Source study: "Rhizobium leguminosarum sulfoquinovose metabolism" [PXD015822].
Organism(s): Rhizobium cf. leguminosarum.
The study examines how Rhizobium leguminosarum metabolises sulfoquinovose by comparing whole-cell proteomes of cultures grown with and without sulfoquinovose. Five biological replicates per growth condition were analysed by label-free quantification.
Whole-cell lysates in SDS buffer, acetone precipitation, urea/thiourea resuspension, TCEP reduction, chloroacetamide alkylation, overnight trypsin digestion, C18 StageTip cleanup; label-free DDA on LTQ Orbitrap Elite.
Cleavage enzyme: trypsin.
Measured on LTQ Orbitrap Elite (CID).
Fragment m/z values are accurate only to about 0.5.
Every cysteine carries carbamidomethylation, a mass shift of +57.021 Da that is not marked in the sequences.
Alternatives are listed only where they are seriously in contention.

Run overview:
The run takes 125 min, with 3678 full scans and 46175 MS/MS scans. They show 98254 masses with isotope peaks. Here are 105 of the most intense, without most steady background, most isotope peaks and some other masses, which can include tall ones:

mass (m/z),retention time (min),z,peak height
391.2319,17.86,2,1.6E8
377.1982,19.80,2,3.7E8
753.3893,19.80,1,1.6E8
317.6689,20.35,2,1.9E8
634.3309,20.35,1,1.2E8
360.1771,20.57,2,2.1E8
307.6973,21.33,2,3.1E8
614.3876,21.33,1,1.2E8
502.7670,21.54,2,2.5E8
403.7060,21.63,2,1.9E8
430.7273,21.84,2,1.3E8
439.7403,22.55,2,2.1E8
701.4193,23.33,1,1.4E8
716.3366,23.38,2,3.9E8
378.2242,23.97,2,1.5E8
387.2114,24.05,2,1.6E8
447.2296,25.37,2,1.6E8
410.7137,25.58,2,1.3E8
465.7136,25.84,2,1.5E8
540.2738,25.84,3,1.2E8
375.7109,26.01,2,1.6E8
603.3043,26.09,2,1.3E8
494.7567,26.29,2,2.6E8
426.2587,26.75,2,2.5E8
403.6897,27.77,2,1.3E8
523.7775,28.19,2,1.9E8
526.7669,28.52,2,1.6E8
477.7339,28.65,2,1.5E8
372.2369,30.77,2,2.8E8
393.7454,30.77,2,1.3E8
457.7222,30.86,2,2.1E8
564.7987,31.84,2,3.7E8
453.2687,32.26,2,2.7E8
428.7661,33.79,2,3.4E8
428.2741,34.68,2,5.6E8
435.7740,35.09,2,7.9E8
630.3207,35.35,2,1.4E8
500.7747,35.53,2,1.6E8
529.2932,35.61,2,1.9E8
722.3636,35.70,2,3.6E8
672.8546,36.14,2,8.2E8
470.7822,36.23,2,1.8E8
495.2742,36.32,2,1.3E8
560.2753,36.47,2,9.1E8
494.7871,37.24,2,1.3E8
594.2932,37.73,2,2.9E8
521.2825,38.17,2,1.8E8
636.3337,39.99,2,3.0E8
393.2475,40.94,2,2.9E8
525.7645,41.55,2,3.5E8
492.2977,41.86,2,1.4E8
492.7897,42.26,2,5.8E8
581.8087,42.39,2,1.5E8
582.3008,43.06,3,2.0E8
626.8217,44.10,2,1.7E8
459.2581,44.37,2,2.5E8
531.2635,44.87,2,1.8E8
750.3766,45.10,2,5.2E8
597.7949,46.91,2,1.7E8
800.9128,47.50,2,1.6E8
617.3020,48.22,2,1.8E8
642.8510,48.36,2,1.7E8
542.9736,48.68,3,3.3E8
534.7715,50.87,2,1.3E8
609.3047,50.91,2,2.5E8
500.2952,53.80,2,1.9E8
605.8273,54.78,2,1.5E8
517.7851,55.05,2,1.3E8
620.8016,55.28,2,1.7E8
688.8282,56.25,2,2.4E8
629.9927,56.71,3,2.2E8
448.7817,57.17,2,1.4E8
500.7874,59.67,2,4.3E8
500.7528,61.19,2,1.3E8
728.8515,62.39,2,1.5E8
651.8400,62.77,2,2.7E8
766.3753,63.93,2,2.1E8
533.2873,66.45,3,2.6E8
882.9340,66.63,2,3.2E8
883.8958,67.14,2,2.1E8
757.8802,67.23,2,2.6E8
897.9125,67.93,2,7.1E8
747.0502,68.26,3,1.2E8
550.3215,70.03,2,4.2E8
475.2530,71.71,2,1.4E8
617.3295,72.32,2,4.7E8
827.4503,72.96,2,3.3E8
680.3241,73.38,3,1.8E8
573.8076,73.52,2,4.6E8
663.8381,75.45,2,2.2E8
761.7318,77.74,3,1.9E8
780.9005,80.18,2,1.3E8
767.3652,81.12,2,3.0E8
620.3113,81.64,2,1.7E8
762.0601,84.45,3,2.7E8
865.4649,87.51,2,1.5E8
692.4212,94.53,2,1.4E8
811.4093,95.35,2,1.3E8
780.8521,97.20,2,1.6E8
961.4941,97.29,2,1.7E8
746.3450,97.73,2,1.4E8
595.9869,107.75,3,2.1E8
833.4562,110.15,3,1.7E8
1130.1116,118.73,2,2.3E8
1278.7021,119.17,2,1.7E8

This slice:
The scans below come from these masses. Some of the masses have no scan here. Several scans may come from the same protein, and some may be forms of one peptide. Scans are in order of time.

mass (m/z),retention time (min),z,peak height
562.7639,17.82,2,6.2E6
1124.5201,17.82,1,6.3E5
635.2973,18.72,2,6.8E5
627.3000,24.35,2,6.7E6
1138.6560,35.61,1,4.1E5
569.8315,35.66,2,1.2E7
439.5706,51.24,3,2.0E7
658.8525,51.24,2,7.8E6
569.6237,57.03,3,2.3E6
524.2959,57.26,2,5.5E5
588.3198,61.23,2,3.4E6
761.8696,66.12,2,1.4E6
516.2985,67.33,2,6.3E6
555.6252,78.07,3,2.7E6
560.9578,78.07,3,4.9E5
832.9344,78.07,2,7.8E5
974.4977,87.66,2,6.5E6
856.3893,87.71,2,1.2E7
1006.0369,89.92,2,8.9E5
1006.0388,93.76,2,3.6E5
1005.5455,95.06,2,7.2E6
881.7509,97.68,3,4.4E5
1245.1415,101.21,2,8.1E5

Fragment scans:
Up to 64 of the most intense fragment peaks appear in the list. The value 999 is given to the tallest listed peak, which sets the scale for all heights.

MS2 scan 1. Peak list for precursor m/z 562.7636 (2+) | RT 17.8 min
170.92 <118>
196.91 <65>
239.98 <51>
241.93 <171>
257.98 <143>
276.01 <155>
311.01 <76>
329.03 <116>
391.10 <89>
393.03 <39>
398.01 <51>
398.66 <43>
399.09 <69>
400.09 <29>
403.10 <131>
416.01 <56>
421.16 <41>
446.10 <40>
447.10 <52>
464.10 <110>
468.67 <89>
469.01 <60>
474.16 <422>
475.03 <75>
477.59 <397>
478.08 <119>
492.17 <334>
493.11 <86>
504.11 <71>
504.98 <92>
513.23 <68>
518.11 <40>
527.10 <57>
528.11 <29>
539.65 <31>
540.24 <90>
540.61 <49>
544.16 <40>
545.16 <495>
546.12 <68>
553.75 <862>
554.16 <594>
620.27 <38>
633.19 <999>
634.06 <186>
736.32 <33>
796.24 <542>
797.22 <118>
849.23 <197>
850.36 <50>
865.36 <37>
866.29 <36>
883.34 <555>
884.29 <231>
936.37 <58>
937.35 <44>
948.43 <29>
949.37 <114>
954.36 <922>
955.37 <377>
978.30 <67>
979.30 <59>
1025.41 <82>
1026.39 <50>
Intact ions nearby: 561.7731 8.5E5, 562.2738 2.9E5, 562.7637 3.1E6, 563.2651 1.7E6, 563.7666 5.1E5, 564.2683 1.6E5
Peak identities:
276.01 y2 +EK
391.10 y3 +D
504.98 y4 +N
633.19 y6 +AG
796.24 y7 +Y
398.66 y7²⁺
883.34 y8 +S
954.36 y9 +A
477.59 y9²⁺
1025.41 y10 +A
513.23 y10²⁺
170.92 b2 +VA
241.93 b3 +A
329.03 b4 +S
492.17 b5 +Y
620.27 b7 +AG
849.23 b9 +ND
978.30 b10 +E
257.98 y2-H2O
544.16 y5-H2O
865.36 y8-H2O
936.37 y9-H2O
468.67 y9-H2O²⁺
311.01 b4-H2O
474.16 b5-H2O
464.10 a5
545.16 b6-H2O or y5-NH3
553.75 p-H2O²⁺
475.03 b5-H2O isotope
493.11 b5 isotope
634.06 y6 isotope
797.22 y7 isotope
850.36 b9 isotope
884.29 y8 isotope
955.37 y9 isotope
1026.39 y10 isotope
Proposed peptide: VAASYAGNDEK (very strong, 99%)

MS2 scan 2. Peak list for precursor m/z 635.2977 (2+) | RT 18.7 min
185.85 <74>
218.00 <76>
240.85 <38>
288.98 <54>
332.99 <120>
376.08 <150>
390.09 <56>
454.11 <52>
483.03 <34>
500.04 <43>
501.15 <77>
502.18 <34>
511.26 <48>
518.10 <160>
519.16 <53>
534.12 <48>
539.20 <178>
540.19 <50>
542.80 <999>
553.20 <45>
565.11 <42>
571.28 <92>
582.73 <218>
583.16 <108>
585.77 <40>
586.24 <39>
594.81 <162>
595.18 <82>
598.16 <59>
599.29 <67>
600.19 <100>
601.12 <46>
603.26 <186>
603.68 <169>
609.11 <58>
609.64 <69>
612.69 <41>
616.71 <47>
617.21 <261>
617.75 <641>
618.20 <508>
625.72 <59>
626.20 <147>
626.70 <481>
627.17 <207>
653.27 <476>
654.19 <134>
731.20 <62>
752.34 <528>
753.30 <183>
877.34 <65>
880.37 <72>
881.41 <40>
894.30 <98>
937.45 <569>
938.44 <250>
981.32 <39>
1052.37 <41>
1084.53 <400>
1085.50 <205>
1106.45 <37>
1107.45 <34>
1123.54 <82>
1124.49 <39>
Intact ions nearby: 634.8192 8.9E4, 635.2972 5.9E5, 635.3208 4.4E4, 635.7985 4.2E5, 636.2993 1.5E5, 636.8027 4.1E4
Peak identities:
218.00 y2 +AK
376.08 y4 +SA
539.20 y5 +Y
653.27 y6 +N
752.34 y7 +V
880.37 y8 +Q
937.45 y9 +G
1084.53 y10 +M[Oxidation]
542.80 y10²⁺
332.99 b3 +GQM[Oxidation]
390.09 b4 +G
518.10 b5 +Q
617.21 b6 +V
731.20 b7 +N
894.30 b8 +Y
981.32 b9 +S
1052.37 b10 +A
1123.54 b11 +A
500.04 b5-H2O
501.15 b5-NH3
599.29 b6-H2O
600.19 b6-NH3
877.34 b8-NH3
1106.45 b11-NH3
626.70 p-H2O²⁺
502.18 b5-NH3 isotope
519.16 b5 isotope
540.19 y5 isotope
601.12 b6-NH3 isotope
654.19 y6 isotope
753.30 y7 isotope
881.41 y8 isotope
938.44 y9 isotope
1085.50 y10 isotope
1124.49 b11 isotope
Proposed peptide: GQM[Oxidation]GQVNYSAAK (very strong, 99%)

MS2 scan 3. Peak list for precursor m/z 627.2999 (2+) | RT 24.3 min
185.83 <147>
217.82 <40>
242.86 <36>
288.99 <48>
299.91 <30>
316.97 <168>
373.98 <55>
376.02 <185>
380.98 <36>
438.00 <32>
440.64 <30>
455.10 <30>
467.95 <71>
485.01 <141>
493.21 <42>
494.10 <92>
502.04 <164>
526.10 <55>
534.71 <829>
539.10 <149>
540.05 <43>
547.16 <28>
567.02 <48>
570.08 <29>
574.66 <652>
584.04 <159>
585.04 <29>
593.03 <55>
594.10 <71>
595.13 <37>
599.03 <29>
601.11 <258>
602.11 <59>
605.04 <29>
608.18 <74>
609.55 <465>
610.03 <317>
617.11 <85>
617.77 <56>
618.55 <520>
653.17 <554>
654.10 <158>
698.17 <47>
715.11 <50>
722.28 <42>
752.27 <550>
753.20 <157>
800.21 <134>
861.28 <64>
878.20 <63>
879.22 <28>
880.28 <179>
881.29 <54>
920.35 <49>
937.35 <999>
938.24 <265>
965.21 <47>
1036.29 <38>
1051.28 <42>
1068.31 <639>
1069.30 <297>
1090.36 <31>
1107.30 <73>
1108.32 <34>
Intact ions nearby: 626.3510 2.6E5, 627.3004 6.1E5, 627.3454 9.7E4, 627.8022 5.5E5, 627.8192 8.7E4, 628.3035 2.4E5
Relative to scan 2, this peptide measures about 16.00 Da lighter. Shared peaks include that scan's y4, y5, y6, y7, y8 and y9. Shifted by that mass: scan 2's b3 to 316.97, b4 to 373.98, b5 to 502.04, b6 to 601.11, b7 to 715.11.
Peak identities:
376.02 y4
539.10 y5 +Y
653.17 y6 +N
752.27 y7 +V
880.28 y8 +Q
440.64 y8²⁺
937.35 y9 +G
1068.31 y10 +M
534.71 y10²⁺
185.83 b2 +GQ
316.97 b3 +M
373.98 b4 +G
502.04 b5 +Q
601.11 b6 +V
715.11 b7 +N
878.20 b8 +Y
965.21 b9 +S
1036.29 b10 +A
1107.30 b11 +A
920.35 y9-NH3
1051.28 y10-NH3
299.91 b3-NH3
485.01 b5-NH3
584.04 b6-NH3
698.17 b7-NH3
861.28 b8-NH3
1090.36 b11-NH3
618.55 p-H2O²⁺
540.05 y5 isotope
585.04 b6-NH3 isotope
602.11 b6 isotope
654.10 y6 isotope
753.20 y7 isotope
879.22 b8 isotope
881.29 y8 isotope
938.24 y9 isotope
1069.30 y10 isotope
1108.32 b11 isotope
Proposed peptide: GQMGQVNYSAAK (very strong, 99%)

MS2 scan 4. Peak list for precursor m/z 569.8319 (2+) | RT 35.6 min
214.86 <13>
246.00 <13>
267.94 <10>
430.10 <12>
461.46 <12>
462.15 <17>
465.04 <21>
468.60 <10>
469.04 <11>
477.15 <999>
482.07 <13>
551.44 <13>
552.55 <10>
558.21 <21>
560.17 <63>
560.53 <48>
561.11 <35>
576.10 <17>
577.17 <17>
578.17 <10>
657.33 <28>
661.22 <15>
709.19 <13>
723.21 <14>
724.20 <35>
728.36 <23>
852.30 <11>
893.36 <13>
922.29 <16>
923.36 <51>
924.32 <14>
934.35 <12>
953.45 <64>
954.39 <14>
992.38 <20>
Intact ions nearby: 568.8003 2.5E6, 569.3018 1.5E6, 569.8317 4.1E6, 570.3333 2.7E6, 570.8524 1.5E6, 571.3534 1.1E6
Peak identities:
558.21 y5
657.33 y6 +V
728.36 y7 +A
953.45 y9 +PQ
477.15 y9²⁺
482.07 b5
709.19 b7 +VQ
893.36 b9 +AL
992.38 b10 +V
465.04 b5-NH3
954.39 y9 isotope
Proposed peptide: ANPQAVQALVK (very strong, 99%)

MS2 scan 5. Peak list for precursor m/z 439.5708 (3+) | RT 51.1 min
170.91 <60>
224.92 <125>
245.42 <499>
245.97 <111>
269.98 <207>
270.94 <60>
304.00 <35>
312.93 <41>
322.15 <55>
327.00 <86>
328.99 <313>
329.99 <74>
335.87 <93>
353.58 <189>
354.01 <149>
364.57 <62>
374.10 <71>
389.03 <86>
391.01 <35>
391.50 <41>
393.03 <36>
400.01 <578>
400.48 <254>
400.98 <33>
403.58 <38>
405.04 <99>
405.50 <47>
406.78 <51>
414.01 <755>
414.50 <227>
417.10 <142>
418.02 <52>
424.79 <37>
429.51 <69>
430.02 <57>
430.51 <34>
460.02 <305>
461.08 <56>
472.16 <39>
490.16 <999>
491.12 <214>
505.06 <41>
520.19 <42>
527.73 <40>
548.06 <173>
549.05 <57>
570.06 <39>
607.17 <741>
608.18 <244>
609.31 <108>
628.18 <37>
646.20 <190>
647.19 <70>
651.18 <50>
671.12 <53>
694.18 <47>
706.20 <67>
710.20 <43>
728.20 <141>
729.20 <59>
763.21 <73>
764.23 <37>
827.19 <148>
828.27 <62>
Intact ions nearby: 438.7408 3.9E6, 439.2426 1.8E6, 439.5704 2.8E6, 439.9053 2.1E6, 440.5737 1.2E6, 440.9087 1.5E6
Peak identities:
393.03 y3 +VFK
490.16 y4 +P
245.42 y4²⁺
646.20 y6 +GV
374.10 y7²⁺ +T
570.06 b5
671.12 b6 +T
335.87 b6²⁺
728.20 b7 +G
364.57 b7²⁺
827.19 b8 +V
414.01 b8²⁺
327.00 b6-H2O²⁺
405.04 b8-H2O²⁺
491.12 y4 isotope
647.19 y6 isotope
729.20 b7 isotope
828.27 b8 isotope
Proposed peptide: AFHDVTGVPVFK (strong, 90%)

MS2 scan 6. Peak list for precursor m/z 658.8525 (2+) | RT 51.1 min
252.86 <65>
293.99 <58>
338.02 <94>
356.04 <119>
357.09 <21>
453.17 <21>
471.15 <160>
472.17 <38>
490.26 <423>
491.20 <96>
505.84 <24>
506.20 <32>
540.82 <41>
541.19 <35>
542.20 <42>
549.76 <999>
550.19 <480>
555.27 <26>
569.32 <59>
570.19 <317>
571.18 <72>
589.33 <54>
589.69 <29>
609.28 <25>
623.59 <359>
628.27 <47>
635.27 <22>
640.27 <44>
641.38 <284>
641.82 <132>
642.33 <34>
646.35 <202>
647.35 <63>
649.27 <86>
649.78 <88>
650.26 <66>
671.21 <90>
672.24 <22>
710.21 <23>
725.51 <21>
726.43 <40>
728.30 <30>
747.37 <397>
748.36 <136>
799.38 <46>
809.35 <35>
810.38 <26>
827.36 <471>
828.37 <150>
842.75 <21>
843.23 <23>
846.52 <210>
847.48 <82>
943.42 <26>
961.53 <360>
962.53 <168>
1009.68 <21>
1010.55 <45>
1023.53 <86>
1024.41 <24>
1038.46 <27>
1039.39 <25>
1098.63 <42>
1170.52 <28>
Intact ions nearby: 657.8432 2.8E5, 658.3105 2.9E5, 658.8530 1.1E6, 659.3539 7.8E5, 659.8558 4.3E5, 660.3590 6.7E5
The same neutral mass as scan 5, at another charge and at about the same time. Recurring here: that scan's b5, b6, b7, b8, y4 and y6.
Peak identities:
293.99 y2 +FK
490.26 y4 +PV
589.33 y5 +V
646.35 y6 +G
747.37 y7 +T
846.52 y8 +V
961.53 y9 +D
1098.63 y10 +H
549.76 y10²⁺
623.59 y11²⁺ +F
356.04 b3 +AFH
471.15 b4 +D
570.19 b5 +V
671.21 b6 +T
728.30 b7 +G
827.36 b8 +V
1023.53 b10 +PV
1170.52 b11 +F
943.42 y9-H2O
338.02 b3-H2O
453.17 b4-H2O
710.21 b7-H2O
809.35 b8-H2O
542.20 a5
799.38 a8
649.78 p-H2O²⁺
357.09 b3 isotope
491.20 y4 isotope
571.18 b5 isotope
647.35 y6 isotope
672.24 b6 isotope
748.36 y7 isotope
828.37 b8 isotope
847.48 y8 isotope
962.53 y9 isotope
1024.41 b10 isotope
Proposed peptide: AFHDVTGVPVFK (very strong, 99%)

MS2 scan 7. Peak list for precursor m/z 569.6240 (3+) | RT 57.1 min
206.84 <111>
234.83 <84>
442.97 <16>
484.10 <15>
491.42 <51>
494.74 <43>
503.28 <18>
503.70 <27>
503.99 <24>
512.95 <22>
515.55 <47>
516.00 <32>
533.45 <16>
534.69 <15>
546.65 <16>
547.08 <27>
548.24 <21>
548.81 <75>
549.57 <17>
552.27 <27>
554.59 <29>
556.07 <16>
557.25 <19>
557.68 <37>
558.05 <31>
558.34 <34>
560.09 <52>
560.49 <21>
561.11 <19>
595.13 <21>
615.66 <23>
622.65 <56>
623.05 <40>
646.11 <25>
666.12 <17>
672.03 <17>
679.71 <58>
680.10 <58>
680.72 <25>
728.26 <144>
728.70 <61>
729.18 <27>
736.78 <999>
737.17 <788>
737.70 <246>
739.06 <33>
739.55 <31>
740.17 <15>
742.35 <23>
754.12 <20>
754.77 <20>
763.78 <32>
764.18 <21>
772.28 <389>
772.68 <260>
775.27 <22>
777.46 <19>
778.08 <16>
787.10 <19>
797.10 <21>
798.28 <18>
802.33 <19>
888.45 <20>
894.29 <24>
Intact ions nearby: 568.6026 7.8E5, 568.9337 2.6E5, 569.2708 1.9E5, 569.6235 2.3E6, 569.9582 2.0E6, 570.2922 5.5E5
Peak identities: no ion series assigned
Proposed peptide: unidentified

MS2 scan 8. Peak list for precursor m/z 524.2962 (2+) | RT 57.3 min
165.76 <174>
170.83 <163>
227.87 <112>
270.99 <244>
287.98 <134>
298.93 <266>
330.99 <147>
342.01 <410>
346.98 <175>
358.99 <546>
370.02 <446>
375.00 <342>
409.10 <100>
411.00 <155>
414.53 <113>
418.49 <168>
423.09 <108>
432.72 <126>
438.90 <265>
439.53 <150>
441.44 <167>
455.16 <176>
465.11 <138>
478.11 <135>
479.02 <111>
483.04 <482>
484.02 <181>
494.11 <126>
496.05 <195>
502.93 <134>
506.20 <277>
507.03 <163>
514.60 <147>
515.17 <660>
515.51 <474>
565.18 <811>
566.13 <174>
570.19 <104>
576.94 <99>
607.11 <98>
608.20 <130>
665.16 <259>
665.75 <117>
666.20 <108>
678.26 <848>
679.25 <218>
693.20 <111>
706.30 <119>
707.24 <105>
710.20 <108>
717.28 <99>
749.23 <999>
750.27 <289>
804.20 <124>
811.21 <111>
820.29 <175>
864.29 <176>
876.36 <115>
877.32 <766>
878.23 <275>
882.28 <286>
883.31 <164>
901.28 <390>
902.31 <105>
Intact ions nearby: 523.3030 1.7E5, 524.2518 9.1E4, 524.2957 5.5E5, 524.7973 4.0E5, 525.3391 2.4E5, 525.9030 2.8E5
Peak identities:
330.99 y3 +ALK
478.11 y4 +M[Oxidation]
565.18 y5 +S
678.26 y6 +I
749.23 y7 +A
375.00 y7²⁺
820.29 y8 +A
877.32 y9 +G
170.83 b2 +GI
227.87 b3 +G
298.93 b4 +A
370.02 b5 +A
483.04 b6 +I
570.19 b7 +S
717.28 b8 +M[Oxidation]
901.28 b10 +AL
465.11 b6-H2O
270.99 a4
515.17 p-H2O²⁺
484.02 b6 isotope
566.13 y5 isotope
679.25 y6 isotope
750.27 y7 isotope
878.23 y9 isotope
902.31 b10 isotope
Proposed peptide: GIGAAISM[Oxidation]ALK (very strong, 99%)

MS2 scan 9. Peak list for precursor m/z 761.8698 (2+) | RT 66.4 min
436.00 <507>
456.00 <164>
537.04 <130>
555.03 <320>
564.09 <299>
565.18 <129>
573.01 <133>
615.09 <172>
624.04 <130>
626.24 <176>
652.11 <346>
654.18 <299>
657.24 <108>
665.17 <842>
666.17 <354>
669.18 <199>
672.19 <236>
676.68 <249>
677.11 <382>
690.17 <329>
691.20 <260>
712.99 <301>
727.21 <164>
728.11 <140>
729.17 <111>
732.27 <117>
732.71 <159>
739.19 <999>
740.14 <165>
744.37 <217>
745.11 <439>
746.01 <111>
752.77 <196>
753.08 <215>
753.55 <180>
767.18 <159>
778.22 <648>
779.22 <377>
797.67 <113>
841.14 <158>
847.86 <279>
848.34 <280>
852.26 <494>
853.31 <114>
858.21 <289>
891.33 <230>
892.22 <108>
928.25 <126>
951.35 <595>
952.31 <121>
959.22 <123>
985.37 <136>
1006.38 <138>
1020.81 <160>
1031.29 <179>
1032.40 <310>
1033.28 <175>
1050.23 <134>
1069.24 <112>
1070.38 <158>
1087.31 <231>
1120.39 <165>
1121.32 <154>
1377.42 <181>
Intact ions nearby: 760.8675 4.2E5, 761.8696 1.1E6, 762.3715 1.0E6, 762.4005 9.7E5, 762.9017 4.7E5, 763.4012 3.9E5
Peak identities:
436.00 y4
564.09 y5 +Q
665.17 y6 +T
778.22 y7 +L
891.33 y8 +I
1006.38 y9 +D
1120.39 y10 +N
626.24 y11²⁺ +M
745.11 b7
858.21 b8 +L
959.22 b9 +T
1087.31 b10 +Q
615.09 b6-NH3
727.21 b7-H2O
841.14 b8-NH3
1069.24 b10-H2O
1070.38 b10-NH3
752.77 p-H2O²⁺
565.18 y5 isotope
666.17 y6 isotope
746.01 b7 isotope
779.22 y7 isotope
892.22 y8 isotope
Proposed peptide: AAEMNDILTQGGFR (very strong, 99%)

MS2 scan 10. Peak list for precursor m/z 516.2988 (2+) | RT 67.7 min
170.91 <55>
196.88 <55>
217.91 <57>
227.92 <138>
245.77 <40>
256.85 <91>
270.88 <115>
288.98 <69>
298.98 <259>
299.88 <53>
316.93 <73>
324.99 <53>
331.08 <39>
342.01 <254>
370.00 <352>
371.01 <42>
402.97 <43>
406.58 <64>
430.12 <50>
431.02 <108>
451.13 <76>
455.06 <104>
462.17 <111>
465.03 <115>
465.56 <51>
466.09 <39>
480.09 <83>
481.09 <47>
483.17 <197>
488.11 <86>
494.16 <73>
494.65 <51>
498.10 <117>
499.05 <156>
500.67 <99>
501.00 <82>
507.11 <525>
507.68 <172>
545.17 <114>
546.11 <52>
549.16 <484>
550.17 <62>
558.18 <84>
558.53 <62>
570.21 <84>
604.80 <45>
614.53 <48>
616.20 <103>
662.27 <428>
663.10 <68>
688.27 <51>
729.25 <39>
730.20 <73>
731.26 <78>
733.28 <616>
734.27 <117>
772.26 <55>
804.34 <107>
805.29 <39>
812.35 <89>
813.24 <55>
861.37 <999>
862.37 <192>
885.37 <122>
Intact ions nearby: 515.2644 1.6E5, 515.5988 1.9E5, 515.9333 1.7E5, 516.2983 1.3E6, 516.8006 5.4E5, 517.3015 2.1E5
Against scan 8, the neutral mass is about 15.99 Da lighter. Shared peaks include that scan's b2, b3, b4, b5, b6, b7 and y3. Shifted by that mass: scan 8's b10 to 885.37, y4 to 462.17, y5 to 549.16, y6 to 662.27, y7 to 733.28.
Peak identities:
331.08 y3 +ALK
462.17 y4 +M
549.16 y5 +S
662.27 y6 +I
733.28 y7 +A
804.34 y8 +A
861.37 y9 +G
170.91 b2 +GI
227.92 b3 +G
298.98 b4 +A
370.00 b5 +A
483.17 b6 +I
570.21 b7 +S
772.26 b9 +MA
885.37 b10 +L
507.11 p-H2O²⁺
371.01 b5 isotope
550.17 y5 isotope
663.10 y6 isotope
734.27 y7 isotope
805.29 y8 isotope
862.37 y9 isotope
Proposed peptide: GIGAAISMALK (very strong, 99%)

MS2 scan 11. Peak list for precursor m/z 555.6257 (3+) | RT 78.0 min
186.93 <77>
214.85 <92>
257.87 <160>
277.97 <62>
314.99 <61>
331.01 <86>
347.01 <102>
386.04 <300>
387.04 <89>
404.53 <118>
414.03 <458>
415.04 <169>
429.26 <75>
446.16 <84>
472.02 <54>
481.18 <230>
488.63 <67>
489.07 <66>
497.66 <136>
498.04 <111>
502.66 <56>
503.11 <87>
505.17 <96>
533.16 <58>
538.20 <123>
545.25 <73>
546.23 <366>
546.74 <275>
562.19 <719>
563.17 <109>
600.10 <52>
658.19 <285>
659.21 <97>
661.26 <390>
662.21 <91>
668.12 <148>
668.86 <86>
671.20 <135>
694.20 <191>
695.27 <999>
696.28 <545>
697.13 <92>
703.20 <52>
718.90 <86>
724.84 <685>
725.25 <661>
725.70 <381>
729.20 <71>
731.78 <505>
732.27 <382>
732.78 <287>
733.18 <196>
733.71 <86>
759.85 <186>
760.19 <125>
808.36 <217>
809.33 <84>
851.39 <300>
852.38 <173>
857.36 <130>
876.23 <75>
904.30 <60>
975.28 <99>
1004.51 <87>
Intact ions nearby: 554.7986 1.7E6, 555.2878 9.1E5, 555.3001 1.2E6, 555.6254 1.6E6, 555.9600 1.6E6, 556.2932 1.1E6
Peak identities:
277.97 y2 +MK
505.17 y4 +QV
562.19 y5 +G
661.26 y6 +V
808.36 y7 +F
404.53 y7²⁺
497.66 y8²⁺ +W
533.16 y9²⁺ +A
600.10 b6
671.20 b7 +A
857.36 b8 +W
429.26 b8²⁺
1004.51 b9 +F
503.11 b9²⁺
694.20 b13²⁺
759.85 b14²⁺ +M
545.25 y5-NH3
488.63 y8-H2O²⁺
563.17 y5 isotope
662.21 y6 isotope
809.33 y7 isotope
Proposed peptide: AKPTMAAWFVGQVMK (very strong, 99%)

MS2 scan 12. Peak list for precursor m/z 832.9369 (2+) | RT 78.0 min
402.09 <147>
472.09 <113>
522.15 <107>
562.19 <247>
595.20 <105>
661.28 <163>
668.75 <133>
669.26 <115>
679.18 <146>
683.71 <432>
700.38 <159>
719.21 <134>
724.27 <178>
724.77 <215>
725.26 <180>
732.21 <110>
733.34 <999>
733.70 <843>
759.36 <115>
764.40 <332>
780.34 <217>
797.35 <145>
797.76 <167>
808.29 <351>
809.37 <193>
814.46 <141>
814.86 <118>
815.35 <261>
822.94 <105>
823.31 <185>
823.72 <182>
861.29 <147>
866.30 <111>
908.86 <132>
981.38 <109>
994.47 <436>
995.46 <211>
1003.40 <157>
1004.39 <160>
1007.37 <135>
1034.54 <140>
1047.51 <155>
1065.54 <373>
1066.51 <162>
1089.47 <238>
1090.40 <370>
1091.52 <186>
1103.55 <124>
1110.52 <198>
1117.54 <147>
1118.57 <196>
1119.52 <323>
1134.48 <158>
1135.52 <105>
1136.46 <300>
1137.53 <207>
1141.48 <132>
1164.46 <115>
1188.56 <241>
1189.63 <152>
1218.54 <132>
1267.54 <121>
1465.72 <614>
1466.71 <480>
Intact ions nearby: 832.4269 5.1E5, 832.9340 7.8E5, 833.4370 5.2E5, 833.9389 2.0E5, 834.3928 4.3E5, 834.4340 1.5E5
Same neutral mass as scan 11, at another charge and at about the same time. Shared peaks include that scan's b9, y5, y6 and y7.
Peak identities:
562.19 y5
661.28 y6 +V
808.29 y7 +F
994.47 y8 +W
1065.54 y9 +A
1136.46 y10 +A
1267.54 y11 +M
1465.72 y13 +PT
733.34 y13²⁺
797.35 y14²⁺ +K
1004.39 b9
1103.55 b10 +V
1119.52 y10-NH3
823.72 p-H2O²⁺
809.37 y7 isotope
995.46 y8 isotope
1066.51 y9 isotope
1137.53 y10 isotope
1466.71 y13 isotope
Proposed peptide: AKPTMAAWFVGQVMK (very strong, 99%)

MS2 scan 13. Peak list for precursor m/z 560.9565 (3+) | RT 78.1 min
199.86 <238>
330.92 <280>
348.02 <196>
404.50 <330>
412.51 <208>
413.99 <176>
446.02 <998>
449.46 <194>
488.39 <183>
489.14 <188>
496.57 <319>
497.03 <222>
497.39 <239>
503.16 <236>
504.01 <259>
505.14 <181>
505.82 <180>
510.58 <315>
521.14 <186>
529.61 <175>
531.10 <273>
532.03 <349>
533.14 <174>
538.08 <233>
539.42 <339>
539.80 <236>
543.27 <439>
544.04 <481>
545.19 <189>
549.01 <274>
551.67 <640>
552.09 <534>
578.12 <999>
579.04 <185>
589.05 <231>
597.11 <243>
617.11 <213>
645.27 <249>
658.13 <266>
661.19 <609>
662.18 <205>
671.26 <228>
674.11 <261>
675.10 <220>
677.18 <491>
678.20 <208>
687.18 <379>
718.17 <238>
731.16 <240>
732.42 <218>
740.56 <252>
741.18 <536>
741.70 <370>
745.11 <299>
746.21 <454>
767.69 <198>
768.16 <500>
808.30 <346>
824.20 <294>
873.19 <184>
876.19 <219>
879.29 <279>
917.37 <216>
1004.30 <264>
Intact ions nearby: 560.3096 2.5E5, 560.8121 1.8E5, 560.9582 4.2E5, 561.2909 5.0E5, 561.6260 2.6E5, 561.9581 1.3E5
Against scan 12, this peptide measures about 15.99 Da heavier. Shared peaks include scan 12's b9. Moved by the same mass, divided by the ion's charge: that scan's y5 to 578.12, y6 to 677.18, y7 to 824.20, y13²⁺ to 741.18.
Peak identities:
521.14 y4
578.12 y5 +G
677.18 y6 +V
824.20 y7 +F
412.51 y7²⁺
505.82 y8²⁺ +W
741.18 y13²⁺
671.26 b7
1004.30 b9 +WF
552.09 b10²⁺ +V
768.16 b14²⁺
543.27 b10-H2O²⁺
199.86 b2 or b4²⁺
503.16 y4-H2O or b9²⁺
579.04 y5 isotope
678.20 y6 isotope
Proposed peptide: AKPTMAAWFVGQVM[Oxidation]K (moderate, 75%); else AKPTM[Oxidation]AAWFVGQVMK (very weak, 15%)
Too few site-determining ions to place the modification firmly.

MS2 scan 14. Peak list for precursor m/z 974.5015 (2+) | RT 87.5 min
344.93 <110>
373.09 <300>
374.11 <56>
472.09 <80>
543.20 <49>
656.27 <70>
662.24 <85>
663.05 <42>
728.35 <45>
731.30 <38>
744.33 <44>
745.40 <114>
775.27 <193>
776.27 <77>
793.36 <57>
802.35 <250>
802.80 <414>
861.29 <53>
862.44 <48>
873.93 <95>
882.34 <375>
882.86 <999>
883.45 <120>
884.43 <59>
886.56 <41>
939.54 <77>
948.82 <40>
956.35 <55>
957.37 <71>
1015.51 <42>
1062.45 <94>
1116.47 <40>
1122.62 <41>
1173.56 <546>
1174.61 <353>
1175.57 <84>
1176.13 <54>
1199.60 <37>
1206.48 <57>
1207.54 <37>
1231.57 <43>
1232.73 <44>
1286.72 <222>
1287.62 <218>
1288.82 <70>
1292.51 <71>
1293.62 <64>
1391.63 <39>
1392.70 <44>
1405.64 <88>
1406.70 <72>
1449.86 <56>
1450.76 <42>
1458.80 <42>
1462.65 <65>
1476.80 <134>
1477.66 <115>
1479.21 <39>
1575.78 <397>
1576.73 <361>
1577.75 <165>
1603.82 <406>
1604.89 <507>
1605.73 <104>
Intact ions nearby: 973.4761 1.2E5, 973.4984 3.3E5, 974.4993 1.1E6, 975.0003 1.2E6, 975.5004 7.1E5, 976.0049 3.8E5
Peak identities:
373.09 y3 +PEK
472.09 y4 +V
543.20 y5 +A
656.27 y6 +L
886.56 y8 +MV
1015.51 y9 +E
1116.47 y10 +T
1173.56 y11 +G
1286.72 y12 +I
1449.86 y13 +Y
1603.82 y15 +PG
802.80 y15²⁺
882.86 y16²⁺ +C
344.93 b3 +AIC
662.24 b6 +PGY
775.27 b7 +I
1062.45 b10 +GTE
1292.51 b12 +MV
1405.64 b13 +L
1476.80 b14 +A
1575.78 b15 +V
793.36 y15-H2O²⁺
1458.80 b14-H2O
873.93 y16-H2O²⁺ or y16-NH3²⁺
374.11 y3 isotope
663.05 b6 isotope
776.27 b7 isotope
1174.61 y11 isotope
1287.62 y12 isotope
1293.62 b12 isotope
1406.70 b13 isotope
1450.76 y13 isotope
1477.66 b14 isotope
1576.73 b15 isotope
Proposed peptide: AICPGYIGTEMVLAVPEK (very strong, 99%)

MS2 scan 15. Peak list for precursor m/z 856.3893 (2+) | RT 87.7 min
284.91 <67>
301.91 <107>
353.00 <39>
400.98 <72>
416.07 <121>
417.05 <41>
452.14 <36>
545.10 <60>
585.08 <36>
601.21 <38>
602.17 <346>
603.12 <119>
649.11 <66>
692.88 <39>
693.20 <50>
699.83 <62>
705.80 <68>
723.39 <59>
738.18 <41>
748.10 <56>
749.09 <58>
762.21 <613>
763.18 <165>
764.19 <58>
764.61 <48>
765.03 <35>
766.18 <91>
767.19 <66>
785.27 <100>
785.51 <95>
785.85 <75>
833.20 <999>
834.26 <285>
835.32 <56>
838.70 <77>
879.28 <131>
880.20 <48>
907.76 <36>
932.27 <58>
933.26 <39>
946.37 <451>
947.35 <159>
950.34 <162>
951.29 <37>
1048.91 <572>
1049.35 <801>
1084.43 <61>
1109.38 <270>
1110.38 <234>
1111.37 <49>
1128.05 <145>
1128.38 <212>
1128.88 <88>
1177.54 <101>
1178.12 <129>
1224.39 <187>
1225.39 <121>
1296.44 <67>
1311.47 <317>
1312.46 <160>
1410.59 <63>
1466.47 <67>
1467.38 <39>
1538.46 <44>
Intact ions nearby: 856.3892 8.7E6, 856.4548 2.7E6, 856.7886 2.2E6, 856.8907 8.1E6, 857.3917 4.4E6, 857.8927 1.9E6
Peak identities:
416.07 y4
545.10 y5 +E
602.17 y6 +G
762.21 y7 +C
833.20 y8 +A
946.37 y9 +L
1109.38 y10 +Y
1224.39 y11 +D
1311.47 y12 +S
1410.59 y13 +V
705.80 y13²⁺
301.91 b2 +WD
400.98 b3 +V
603.12 b5 +SD
766.18 b6 +Y
879.28 b7 +L
950.34 b8 +A
1296.44 b11 +CGE
1466.47 b13 +GI
284.91 b2-NH3
585.08 b5-H2O
748.10 b6-H2O
749.09 b6-NH3
932.27 b8-H2O
738.18 a6
763.18 y7 isotope
834.26 y8 isotope
880.20 b7 isotope
933.26 b8-H2O isotope
947.35 y9 isotope
951.29 b8 isotope
1225.39 y11 isotope
1312.46 y12 isotope
1467.38 b13 isotope
Proposed peptide: WDVSDYLACGEGIAR (very strong, 99%)

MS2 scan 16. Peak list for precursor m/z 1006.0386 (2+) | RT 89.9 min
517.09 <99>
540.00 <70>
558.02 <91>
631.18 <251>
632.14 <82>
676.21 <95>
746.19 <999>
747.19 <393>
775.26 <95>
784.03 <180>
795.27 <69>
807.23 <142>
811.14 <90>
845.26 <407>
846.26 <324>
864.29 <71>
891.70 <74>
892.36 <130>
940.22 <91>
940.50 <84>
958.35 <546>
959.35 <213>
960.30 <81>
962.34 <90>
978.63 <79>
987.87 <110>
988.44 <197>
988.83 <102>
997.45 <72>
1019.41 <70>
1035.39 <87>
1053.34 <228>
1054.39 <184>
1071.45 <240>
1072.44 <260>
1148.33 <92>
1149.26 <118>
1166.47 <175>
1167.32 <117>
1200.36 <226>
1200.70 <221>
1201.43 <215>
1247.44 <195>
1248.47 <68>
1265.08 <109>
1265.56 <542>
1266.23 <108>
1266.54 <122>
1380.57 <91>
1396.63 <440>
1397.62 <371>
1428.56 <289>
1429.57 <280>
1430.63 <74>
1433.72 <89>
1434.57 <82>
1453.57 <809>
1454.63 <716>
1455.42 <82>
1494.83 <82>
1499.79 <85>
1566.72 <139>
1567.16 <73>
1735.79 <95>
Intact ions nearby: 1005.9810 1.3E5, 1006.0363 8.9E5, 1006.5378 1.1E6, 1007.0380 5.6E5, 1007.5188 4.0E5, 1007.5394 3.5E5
Peak identities:
517.09 y5
631.18 y6 +N
746.19 y7 +N[Deamidated]
845.26 y8 +V
958.35 y9 +L
1071.45 y10 +I
1200.36 y11 +E
1396.63 y13 +PV
1453.57 y14 +G
1566.72 y15 +I
784.03 y15²⁺
892.36 y17²⁺ +SE
558.02 b5
811.14 b8 +GPV
940.22 b9 +E
1053.34 b10 +I
1166.47 b11 +L
1265.56 b12 +V
1380.57 b13 +N[Deamidated]
1735.79 b17
540.00 b5-H2O
1035.39 b10-H2O
1247.44 b12-H2O
632.14 y6 isotope
747.19 y7 isotope
959.35 y9 isotope
1167.32 b11 isotope
1397.62 y13 isotope
1454.63 y14 isotope
Proposed peptide: VESEIGPVEILVN[Deamidated]NAGITR (moderate, 75%); else VESEIGPVEILVNN[Deamidated]AGITR (very weak, 25%)
Too few site-determining ions to place the modification firmly.

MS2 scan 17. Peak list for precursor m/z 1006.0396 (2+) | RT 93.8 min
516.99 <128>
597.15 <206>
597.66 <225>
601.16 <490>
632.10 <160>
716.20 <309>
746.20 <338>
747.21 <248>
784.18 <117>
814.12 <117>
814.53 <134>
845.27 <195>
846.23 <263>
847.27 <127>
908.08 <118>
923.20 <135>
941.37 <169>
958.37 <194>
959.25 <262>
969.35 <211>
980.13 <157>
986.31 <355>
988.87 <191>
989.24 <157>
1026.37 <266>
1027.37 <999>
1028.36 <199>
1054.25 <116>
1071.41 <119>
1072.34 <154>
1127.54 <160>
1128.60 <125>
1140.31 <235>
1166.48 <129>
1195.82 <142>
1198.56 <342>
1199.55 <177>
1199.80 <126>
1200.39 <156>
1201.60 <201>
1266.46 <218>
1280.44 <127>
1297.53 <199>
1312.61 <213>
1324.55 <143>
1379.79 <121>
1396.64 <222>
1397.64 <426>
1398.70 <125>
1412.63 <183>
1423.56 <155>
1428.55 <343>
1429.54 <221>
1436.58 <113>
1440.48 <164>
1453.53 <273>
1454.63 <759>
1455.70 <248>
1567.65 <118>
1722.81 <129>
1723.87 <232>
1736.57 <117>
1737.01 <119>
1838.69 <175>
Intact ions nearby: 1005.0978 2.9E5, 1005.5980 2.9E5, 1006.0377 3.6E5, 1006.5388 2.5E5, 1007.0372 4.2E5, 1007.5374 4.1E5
Peak identities:
516.99 y5
632.10 y6 +N[Deamidated]
746.20 y7 +N
845.27 y8 +V
958.37 y9 +L
1071.41 y10 +I
601.16 y11²⁺ +E
1396.64 y13 +PV
1453.53 y14 +G
1166.48 b11
941.37 y9-NH3
1436.58 y14-NH3
597.15 b6-H2O
Proposed peptide: VESEIGPVEILVNN[Deamidated]AGITR (strong, 85%); else VESEIGPVEILVN[Deamidated]NAGITR (very weak, 10%)
Too few site-determining ions to place the modification firmly.

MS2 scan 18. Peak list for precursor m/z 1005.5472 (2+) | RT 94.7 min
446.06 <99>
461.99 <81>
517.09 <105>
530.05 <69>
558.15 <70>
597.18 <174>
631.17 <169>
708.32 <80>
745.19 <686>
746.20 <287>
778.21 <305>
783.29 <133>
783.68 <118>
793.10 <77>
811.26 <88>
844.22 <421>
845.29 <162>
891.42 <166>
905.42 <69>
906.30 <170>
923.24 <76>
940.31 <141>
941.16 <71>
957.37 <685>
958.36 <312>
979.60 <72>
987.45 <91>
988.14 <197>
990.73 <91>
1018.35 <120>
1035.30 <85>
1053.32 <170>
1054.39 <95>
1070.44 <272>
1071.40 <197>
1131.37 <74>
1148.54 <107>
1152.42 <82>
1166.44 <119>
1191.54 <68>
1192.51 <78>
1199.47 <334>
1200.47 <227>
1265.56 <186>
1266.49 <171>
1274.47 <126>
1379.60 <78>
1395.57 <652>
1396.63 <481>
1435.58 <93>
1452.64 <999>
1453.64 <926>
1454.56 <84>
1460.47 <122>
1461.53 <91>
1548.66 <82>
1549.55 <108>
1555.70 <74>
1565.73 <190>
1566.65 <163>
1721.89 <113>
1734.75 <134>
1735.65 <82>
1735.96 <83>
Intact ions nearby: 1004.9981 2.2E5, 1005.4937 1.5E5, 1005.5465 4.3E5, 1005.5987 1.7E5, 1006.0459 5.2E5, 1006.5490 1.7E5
Peak identities:
446.06 y4
517.09 y5 +A
631.17 y6 +N
745.19 y7 +N
844.22 y8 +V
957.37 y9 +L
1070.44 y10 +I
1199.47 y11 +E
1395.57 y13 +PV
1452.64 y14 +G
1565.73 y15 +I
891.42 y17²⁺ +SE
558.15 b5
811.26 b8 +GPV
940.31 b9 +E
1053.32 b10 +I
1166.44 b11 +L
1265.56 b12 +V
1379.60 b13 +N
1734.75 b17
1435.58 y14-NH3
1548.66 y15-NH3
597.18 b6-H2O
793.10 b8-H2O
923.24 b9-NH3
1035.30 b10-H2O
530.05 a5
783.29 a8 or y15²⁺
746.20 y7 isotope
845.29 y8 isotope
941.16 b9 isotope
958.36 y9 isotope
1054.39 b10 isotope
1071.40 y10 isotope
1200.47 y11 isotope
1266.49 b12 isotope
1396.63 y13 isotope
1453.64 y14 isotope
1566.65 y15 isotope
1735.65 b17 isotope
Proposed peptide: VESEIGPVEILVNNAGITR (very strong, 99%)

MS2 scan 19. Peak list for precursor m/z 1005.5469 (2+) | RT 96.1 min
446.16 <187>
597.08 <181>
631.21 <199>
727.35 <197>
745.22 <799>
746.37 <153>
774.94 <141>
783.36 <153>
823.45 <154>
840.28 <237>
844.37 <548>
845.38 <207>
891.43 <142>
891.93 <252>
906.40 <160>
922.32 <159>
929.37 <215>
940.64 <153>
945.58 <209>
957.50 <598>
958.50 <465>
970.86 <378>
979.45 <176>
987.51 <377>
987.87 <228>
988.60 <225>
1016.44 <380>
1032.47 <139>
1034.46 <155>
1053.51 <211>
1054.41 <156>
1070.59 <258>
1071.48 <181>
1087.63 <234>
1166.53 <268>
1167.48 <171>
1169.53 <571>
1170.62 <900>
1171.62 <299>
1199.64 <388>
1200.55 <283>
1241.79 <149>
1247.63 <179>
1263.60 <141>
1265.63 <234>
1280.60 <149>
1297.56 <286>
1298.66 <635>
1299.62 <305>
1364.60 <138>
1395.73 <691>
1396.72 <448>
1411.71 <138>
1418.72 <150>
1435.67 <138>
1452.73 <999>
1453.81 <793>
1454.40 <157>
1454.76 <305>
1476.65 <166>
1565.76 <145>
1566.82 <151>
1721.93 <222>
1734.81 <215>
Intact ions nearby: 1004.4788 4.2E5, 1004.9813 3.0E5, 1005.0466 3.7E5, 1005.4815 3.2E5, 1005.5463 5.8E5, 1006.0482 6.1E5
The same precursor as scan 18. Recurring here: that scan's y7, y8, y9, y10, y11, y13, y14 and y15.
Peak identities:
446.16 y4
631.21 y6 +NA
745.22 y7 +N
844.37 y8 +V
957.50 y9 +L
1070.59 y10 +I
1199.64 y11 +E
1298.66 y12 +V
1395.73 y13 +P
1452.73 y14 +G
1565.76 y15 +I
891.93 y17²⁺ +SE
1053.51 b10
1166.53 b11 +L
1265.63 b12 +V
1734.81 b17
922.32 b9-H2O
1247.63 b12-H2O
1476.65 b14-NH3
727.35 y7-H2O or y14²⁺
783.36 a8 or y15²⁺
746.37 y7 isotope
845.38 y8 isotope
958.50 y9 isotope
1054.41 b10 isotope
1071.48 y10 isotope
1167.48 b11 isotope
1200.55 y11 isotope
1299.62 y12 isotope
1396.72 y13 isotope
1453.81 y14 isotope
1566.82 y15 isotope
Proposed peptide: VESEIGPVEILVNNAGITR (very strong, 99%)

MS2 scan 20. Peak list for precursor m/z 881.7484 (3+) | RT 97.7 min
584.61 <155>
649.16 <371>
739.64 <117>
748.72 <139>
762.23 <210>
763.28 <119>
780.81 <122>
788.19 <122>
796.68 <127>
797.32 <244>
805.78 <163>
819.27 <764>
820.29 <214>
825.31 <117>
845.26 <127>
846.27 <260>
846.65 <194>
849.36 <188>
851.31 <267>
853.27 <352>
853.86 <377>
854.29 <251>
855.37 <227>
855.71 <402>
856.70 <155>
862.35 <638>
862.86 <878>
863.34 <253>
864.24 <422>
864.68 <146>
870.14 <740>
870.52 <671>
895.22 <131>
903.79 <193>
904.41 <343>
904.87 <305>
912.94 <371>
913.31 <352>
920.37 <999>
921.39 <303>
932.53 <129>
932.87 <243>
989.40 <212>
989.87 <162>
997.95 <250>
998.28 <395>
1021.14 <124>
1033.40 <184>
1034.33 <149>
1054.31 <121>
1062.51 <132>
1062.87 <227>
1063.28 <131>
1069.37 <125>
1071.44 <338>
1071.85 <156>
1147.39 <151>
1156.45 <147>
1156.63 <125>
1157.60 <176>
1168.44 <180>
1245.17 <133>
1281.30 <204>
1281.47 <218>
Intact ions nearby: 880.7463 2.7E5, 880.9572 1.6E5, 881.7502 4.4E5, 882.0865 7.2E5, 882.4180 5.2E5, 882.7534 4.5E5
Peak identities:
649.16 y5
762.23 y6 +L
819.27 y7 +G
920.37 y8 +T
1033.40 y9 +L
1147.39 y10 +N
788.19 y14²⁺
1069.37 b8
1168.44 b9 +V
1281.47 b10 +I
748.72 b12²⁺ +NT
805.78 b13²⁺ +N
862.86 b14²⁺ +L
912.94 b15²⁺ +T
998.28 b17²⁺ +GL
1071.44 b18²⁺ +F
763.28 y6 isotope
820.29 y7 isotope
921.39 y8 isotope
1034.33 y9 isotope
Proposed peptide: MTQQQWHEVINTNLTGLFNMTH (very strong, 99%)

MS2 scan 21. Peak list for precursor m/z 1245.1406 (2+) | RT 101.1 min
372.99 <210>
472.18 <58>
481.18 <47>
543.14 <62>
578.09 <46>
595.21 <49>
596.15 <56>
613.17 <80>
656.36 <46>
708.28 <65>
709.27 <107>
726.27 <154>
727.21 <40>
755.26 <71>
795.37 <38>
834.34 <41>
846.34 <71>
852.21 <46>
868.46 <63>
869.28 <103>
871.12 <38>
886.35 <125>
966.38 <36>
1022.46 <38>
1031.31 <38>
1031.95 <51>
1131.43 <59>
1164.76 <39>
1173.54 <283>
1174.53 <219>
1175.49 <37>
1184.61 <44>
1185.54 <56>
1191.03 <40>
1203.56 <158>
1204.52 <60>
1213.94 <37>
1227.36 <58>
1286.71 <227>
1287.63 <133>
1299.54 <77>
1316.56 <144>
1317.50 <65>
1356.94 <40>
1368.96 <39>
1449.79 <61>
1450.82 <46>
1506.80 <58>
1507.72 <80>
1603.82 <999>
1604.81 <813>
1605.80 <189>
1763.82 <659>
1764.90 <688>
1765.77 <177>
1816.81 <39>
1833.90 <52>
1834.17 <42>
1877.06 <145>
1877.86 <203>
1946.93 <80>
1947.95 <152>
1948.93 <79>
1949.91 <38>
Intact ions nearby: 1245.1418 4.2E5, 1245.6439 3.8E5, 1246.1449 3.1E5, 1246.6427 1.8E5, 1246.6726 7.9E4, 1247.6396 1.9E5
Against scan 14, this peptide measures about 541.28 Da heavier. Recurring here: scan 14's y3, y4, y5, y6, y11, y12, y13 and y15. Shifted by that mass: that scan's b6 to 1203.56 (b11 here), b7 to 1316.56 (b12 here), b12 to 1833.90 (b17 here), b13 to 1946.93 (b18 here).
Peak identities:
372.99 y3 +PEK
472.18 y4 +V
543.14 y5 +A
656.36 y6 +L
755.26 y7 +V
1173.54 y11
1286.71 y12 +I
1449.79 y13 +Y
1506.80 y14 +G
1603.82 y15 +P
1763.82 y16 +C
1877.06 y17 +I
1947.95 y18 +A
613.17 b6
726.27 b7 +I
1203.56 b11
1316.56 b12 +I
1833.90 b17
1946.93 b18 +L
595.21 b6-H2O
596.15 b6-NH3
708.28 b7-H2O
709.27 b7-NH3
869.28 b8-NH3
966.38 b9-NH3
1022.46 b10-H2O
1185.54 b11-H2O
1299.54 b12-NH3
1816.81 b17-NH3
886.35 b8 or y8
727.21 b7 isotope
1174.53 y11 isotope
1204.52 b11 isotope
1287.63 y12 isotope
1317.50 b12 isotope
1450.82 y13 isotope
1604.81 y15 isotope
1764.90 y16 isotope
1948.93 y18 isotope
Proposed peptide: NITVNAICPGYIGTEMVLAVPEK (very strong, 99%)

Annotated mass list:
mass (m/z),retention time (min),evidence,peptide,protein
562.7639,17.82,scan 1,VAASYAGNDEK,phbB
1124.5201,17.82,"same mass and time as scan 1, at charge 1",VAASYAGNDEK,phbB
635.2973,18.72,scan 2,GQM[Oxidation]GQVNYSAAK,phbB
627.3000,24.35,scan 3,GQMGQVNYSAAK,phbB
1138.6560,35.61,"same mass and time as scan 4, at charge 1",ANPQAVQALVK,gatB
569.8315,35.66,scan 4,ANPQAVQALVK,gatB
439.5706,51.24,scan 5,AFHDVTGVPVFK,phbB
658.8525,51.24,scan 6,AFHDVTGVPVFK,phbB
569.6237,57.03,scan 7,unlabelled,-
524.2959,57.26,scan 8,GIGAAISM[Oxidation]ALK,phbB
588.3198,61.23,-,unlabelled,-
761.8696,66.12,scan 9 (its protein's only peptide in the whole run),AAEMNDILTQGGFR,bpt (rests on one peptide)
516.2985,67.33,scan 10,GIGAAISMALK,phbB
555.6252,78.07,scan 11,AKPTMAAWFVGQVMK,gatB
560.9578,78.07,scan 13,AKPTMAAWFVGQVM[Oxidation]K (site uncertain),gatB
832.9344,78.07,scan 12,AKPTMAAWFVGQVMK,gatB
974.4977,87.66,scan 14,AICPGYIGTEMVLAVPEK,phbB
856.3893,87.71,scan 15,WDVSDYLACGEGIAR,phbB
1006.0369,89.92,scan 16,VESEIGPVEILVN[Deamidated]NAGITR (site uncertain),phbB
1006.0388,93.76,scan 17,VESEIGPVEILVNN[Deamidated]AGITR (site uncertain),phbB
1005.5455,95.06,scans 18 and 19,VESEIGPVEILVNNAGITR,phbB
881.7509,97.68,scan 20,MTQQQWHEVINTNLTGLFNMTH,phbB
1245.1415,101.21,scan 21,NITVNAICPGYIGTEMVLAVPEK,phbB

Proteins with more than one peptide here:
- Scans 1, 2, 3, 5, 6, 8, 10, 14, 15, 16, 17, 18, 19, 20 and 21: 9 peptides of Acetoacetyl-CoA reductase (phbB, A0A6L9UUZ9, Rhizobium leguminosarum). These scans cover residues 13-23, 29-39, 42-87, 94-115, 140-151 and 169-191 of its 241 residues.
- Scans 4, 11, 12 and 13: 2 peptides of Aspartyl/glutamyl-tRNA(Asn/Gln) amidotransferase subunit B (gatB, A0A179BA24, Rhizobium leguminosarum). These scans cover residues 463-477 and 483-493 of its 500 residues.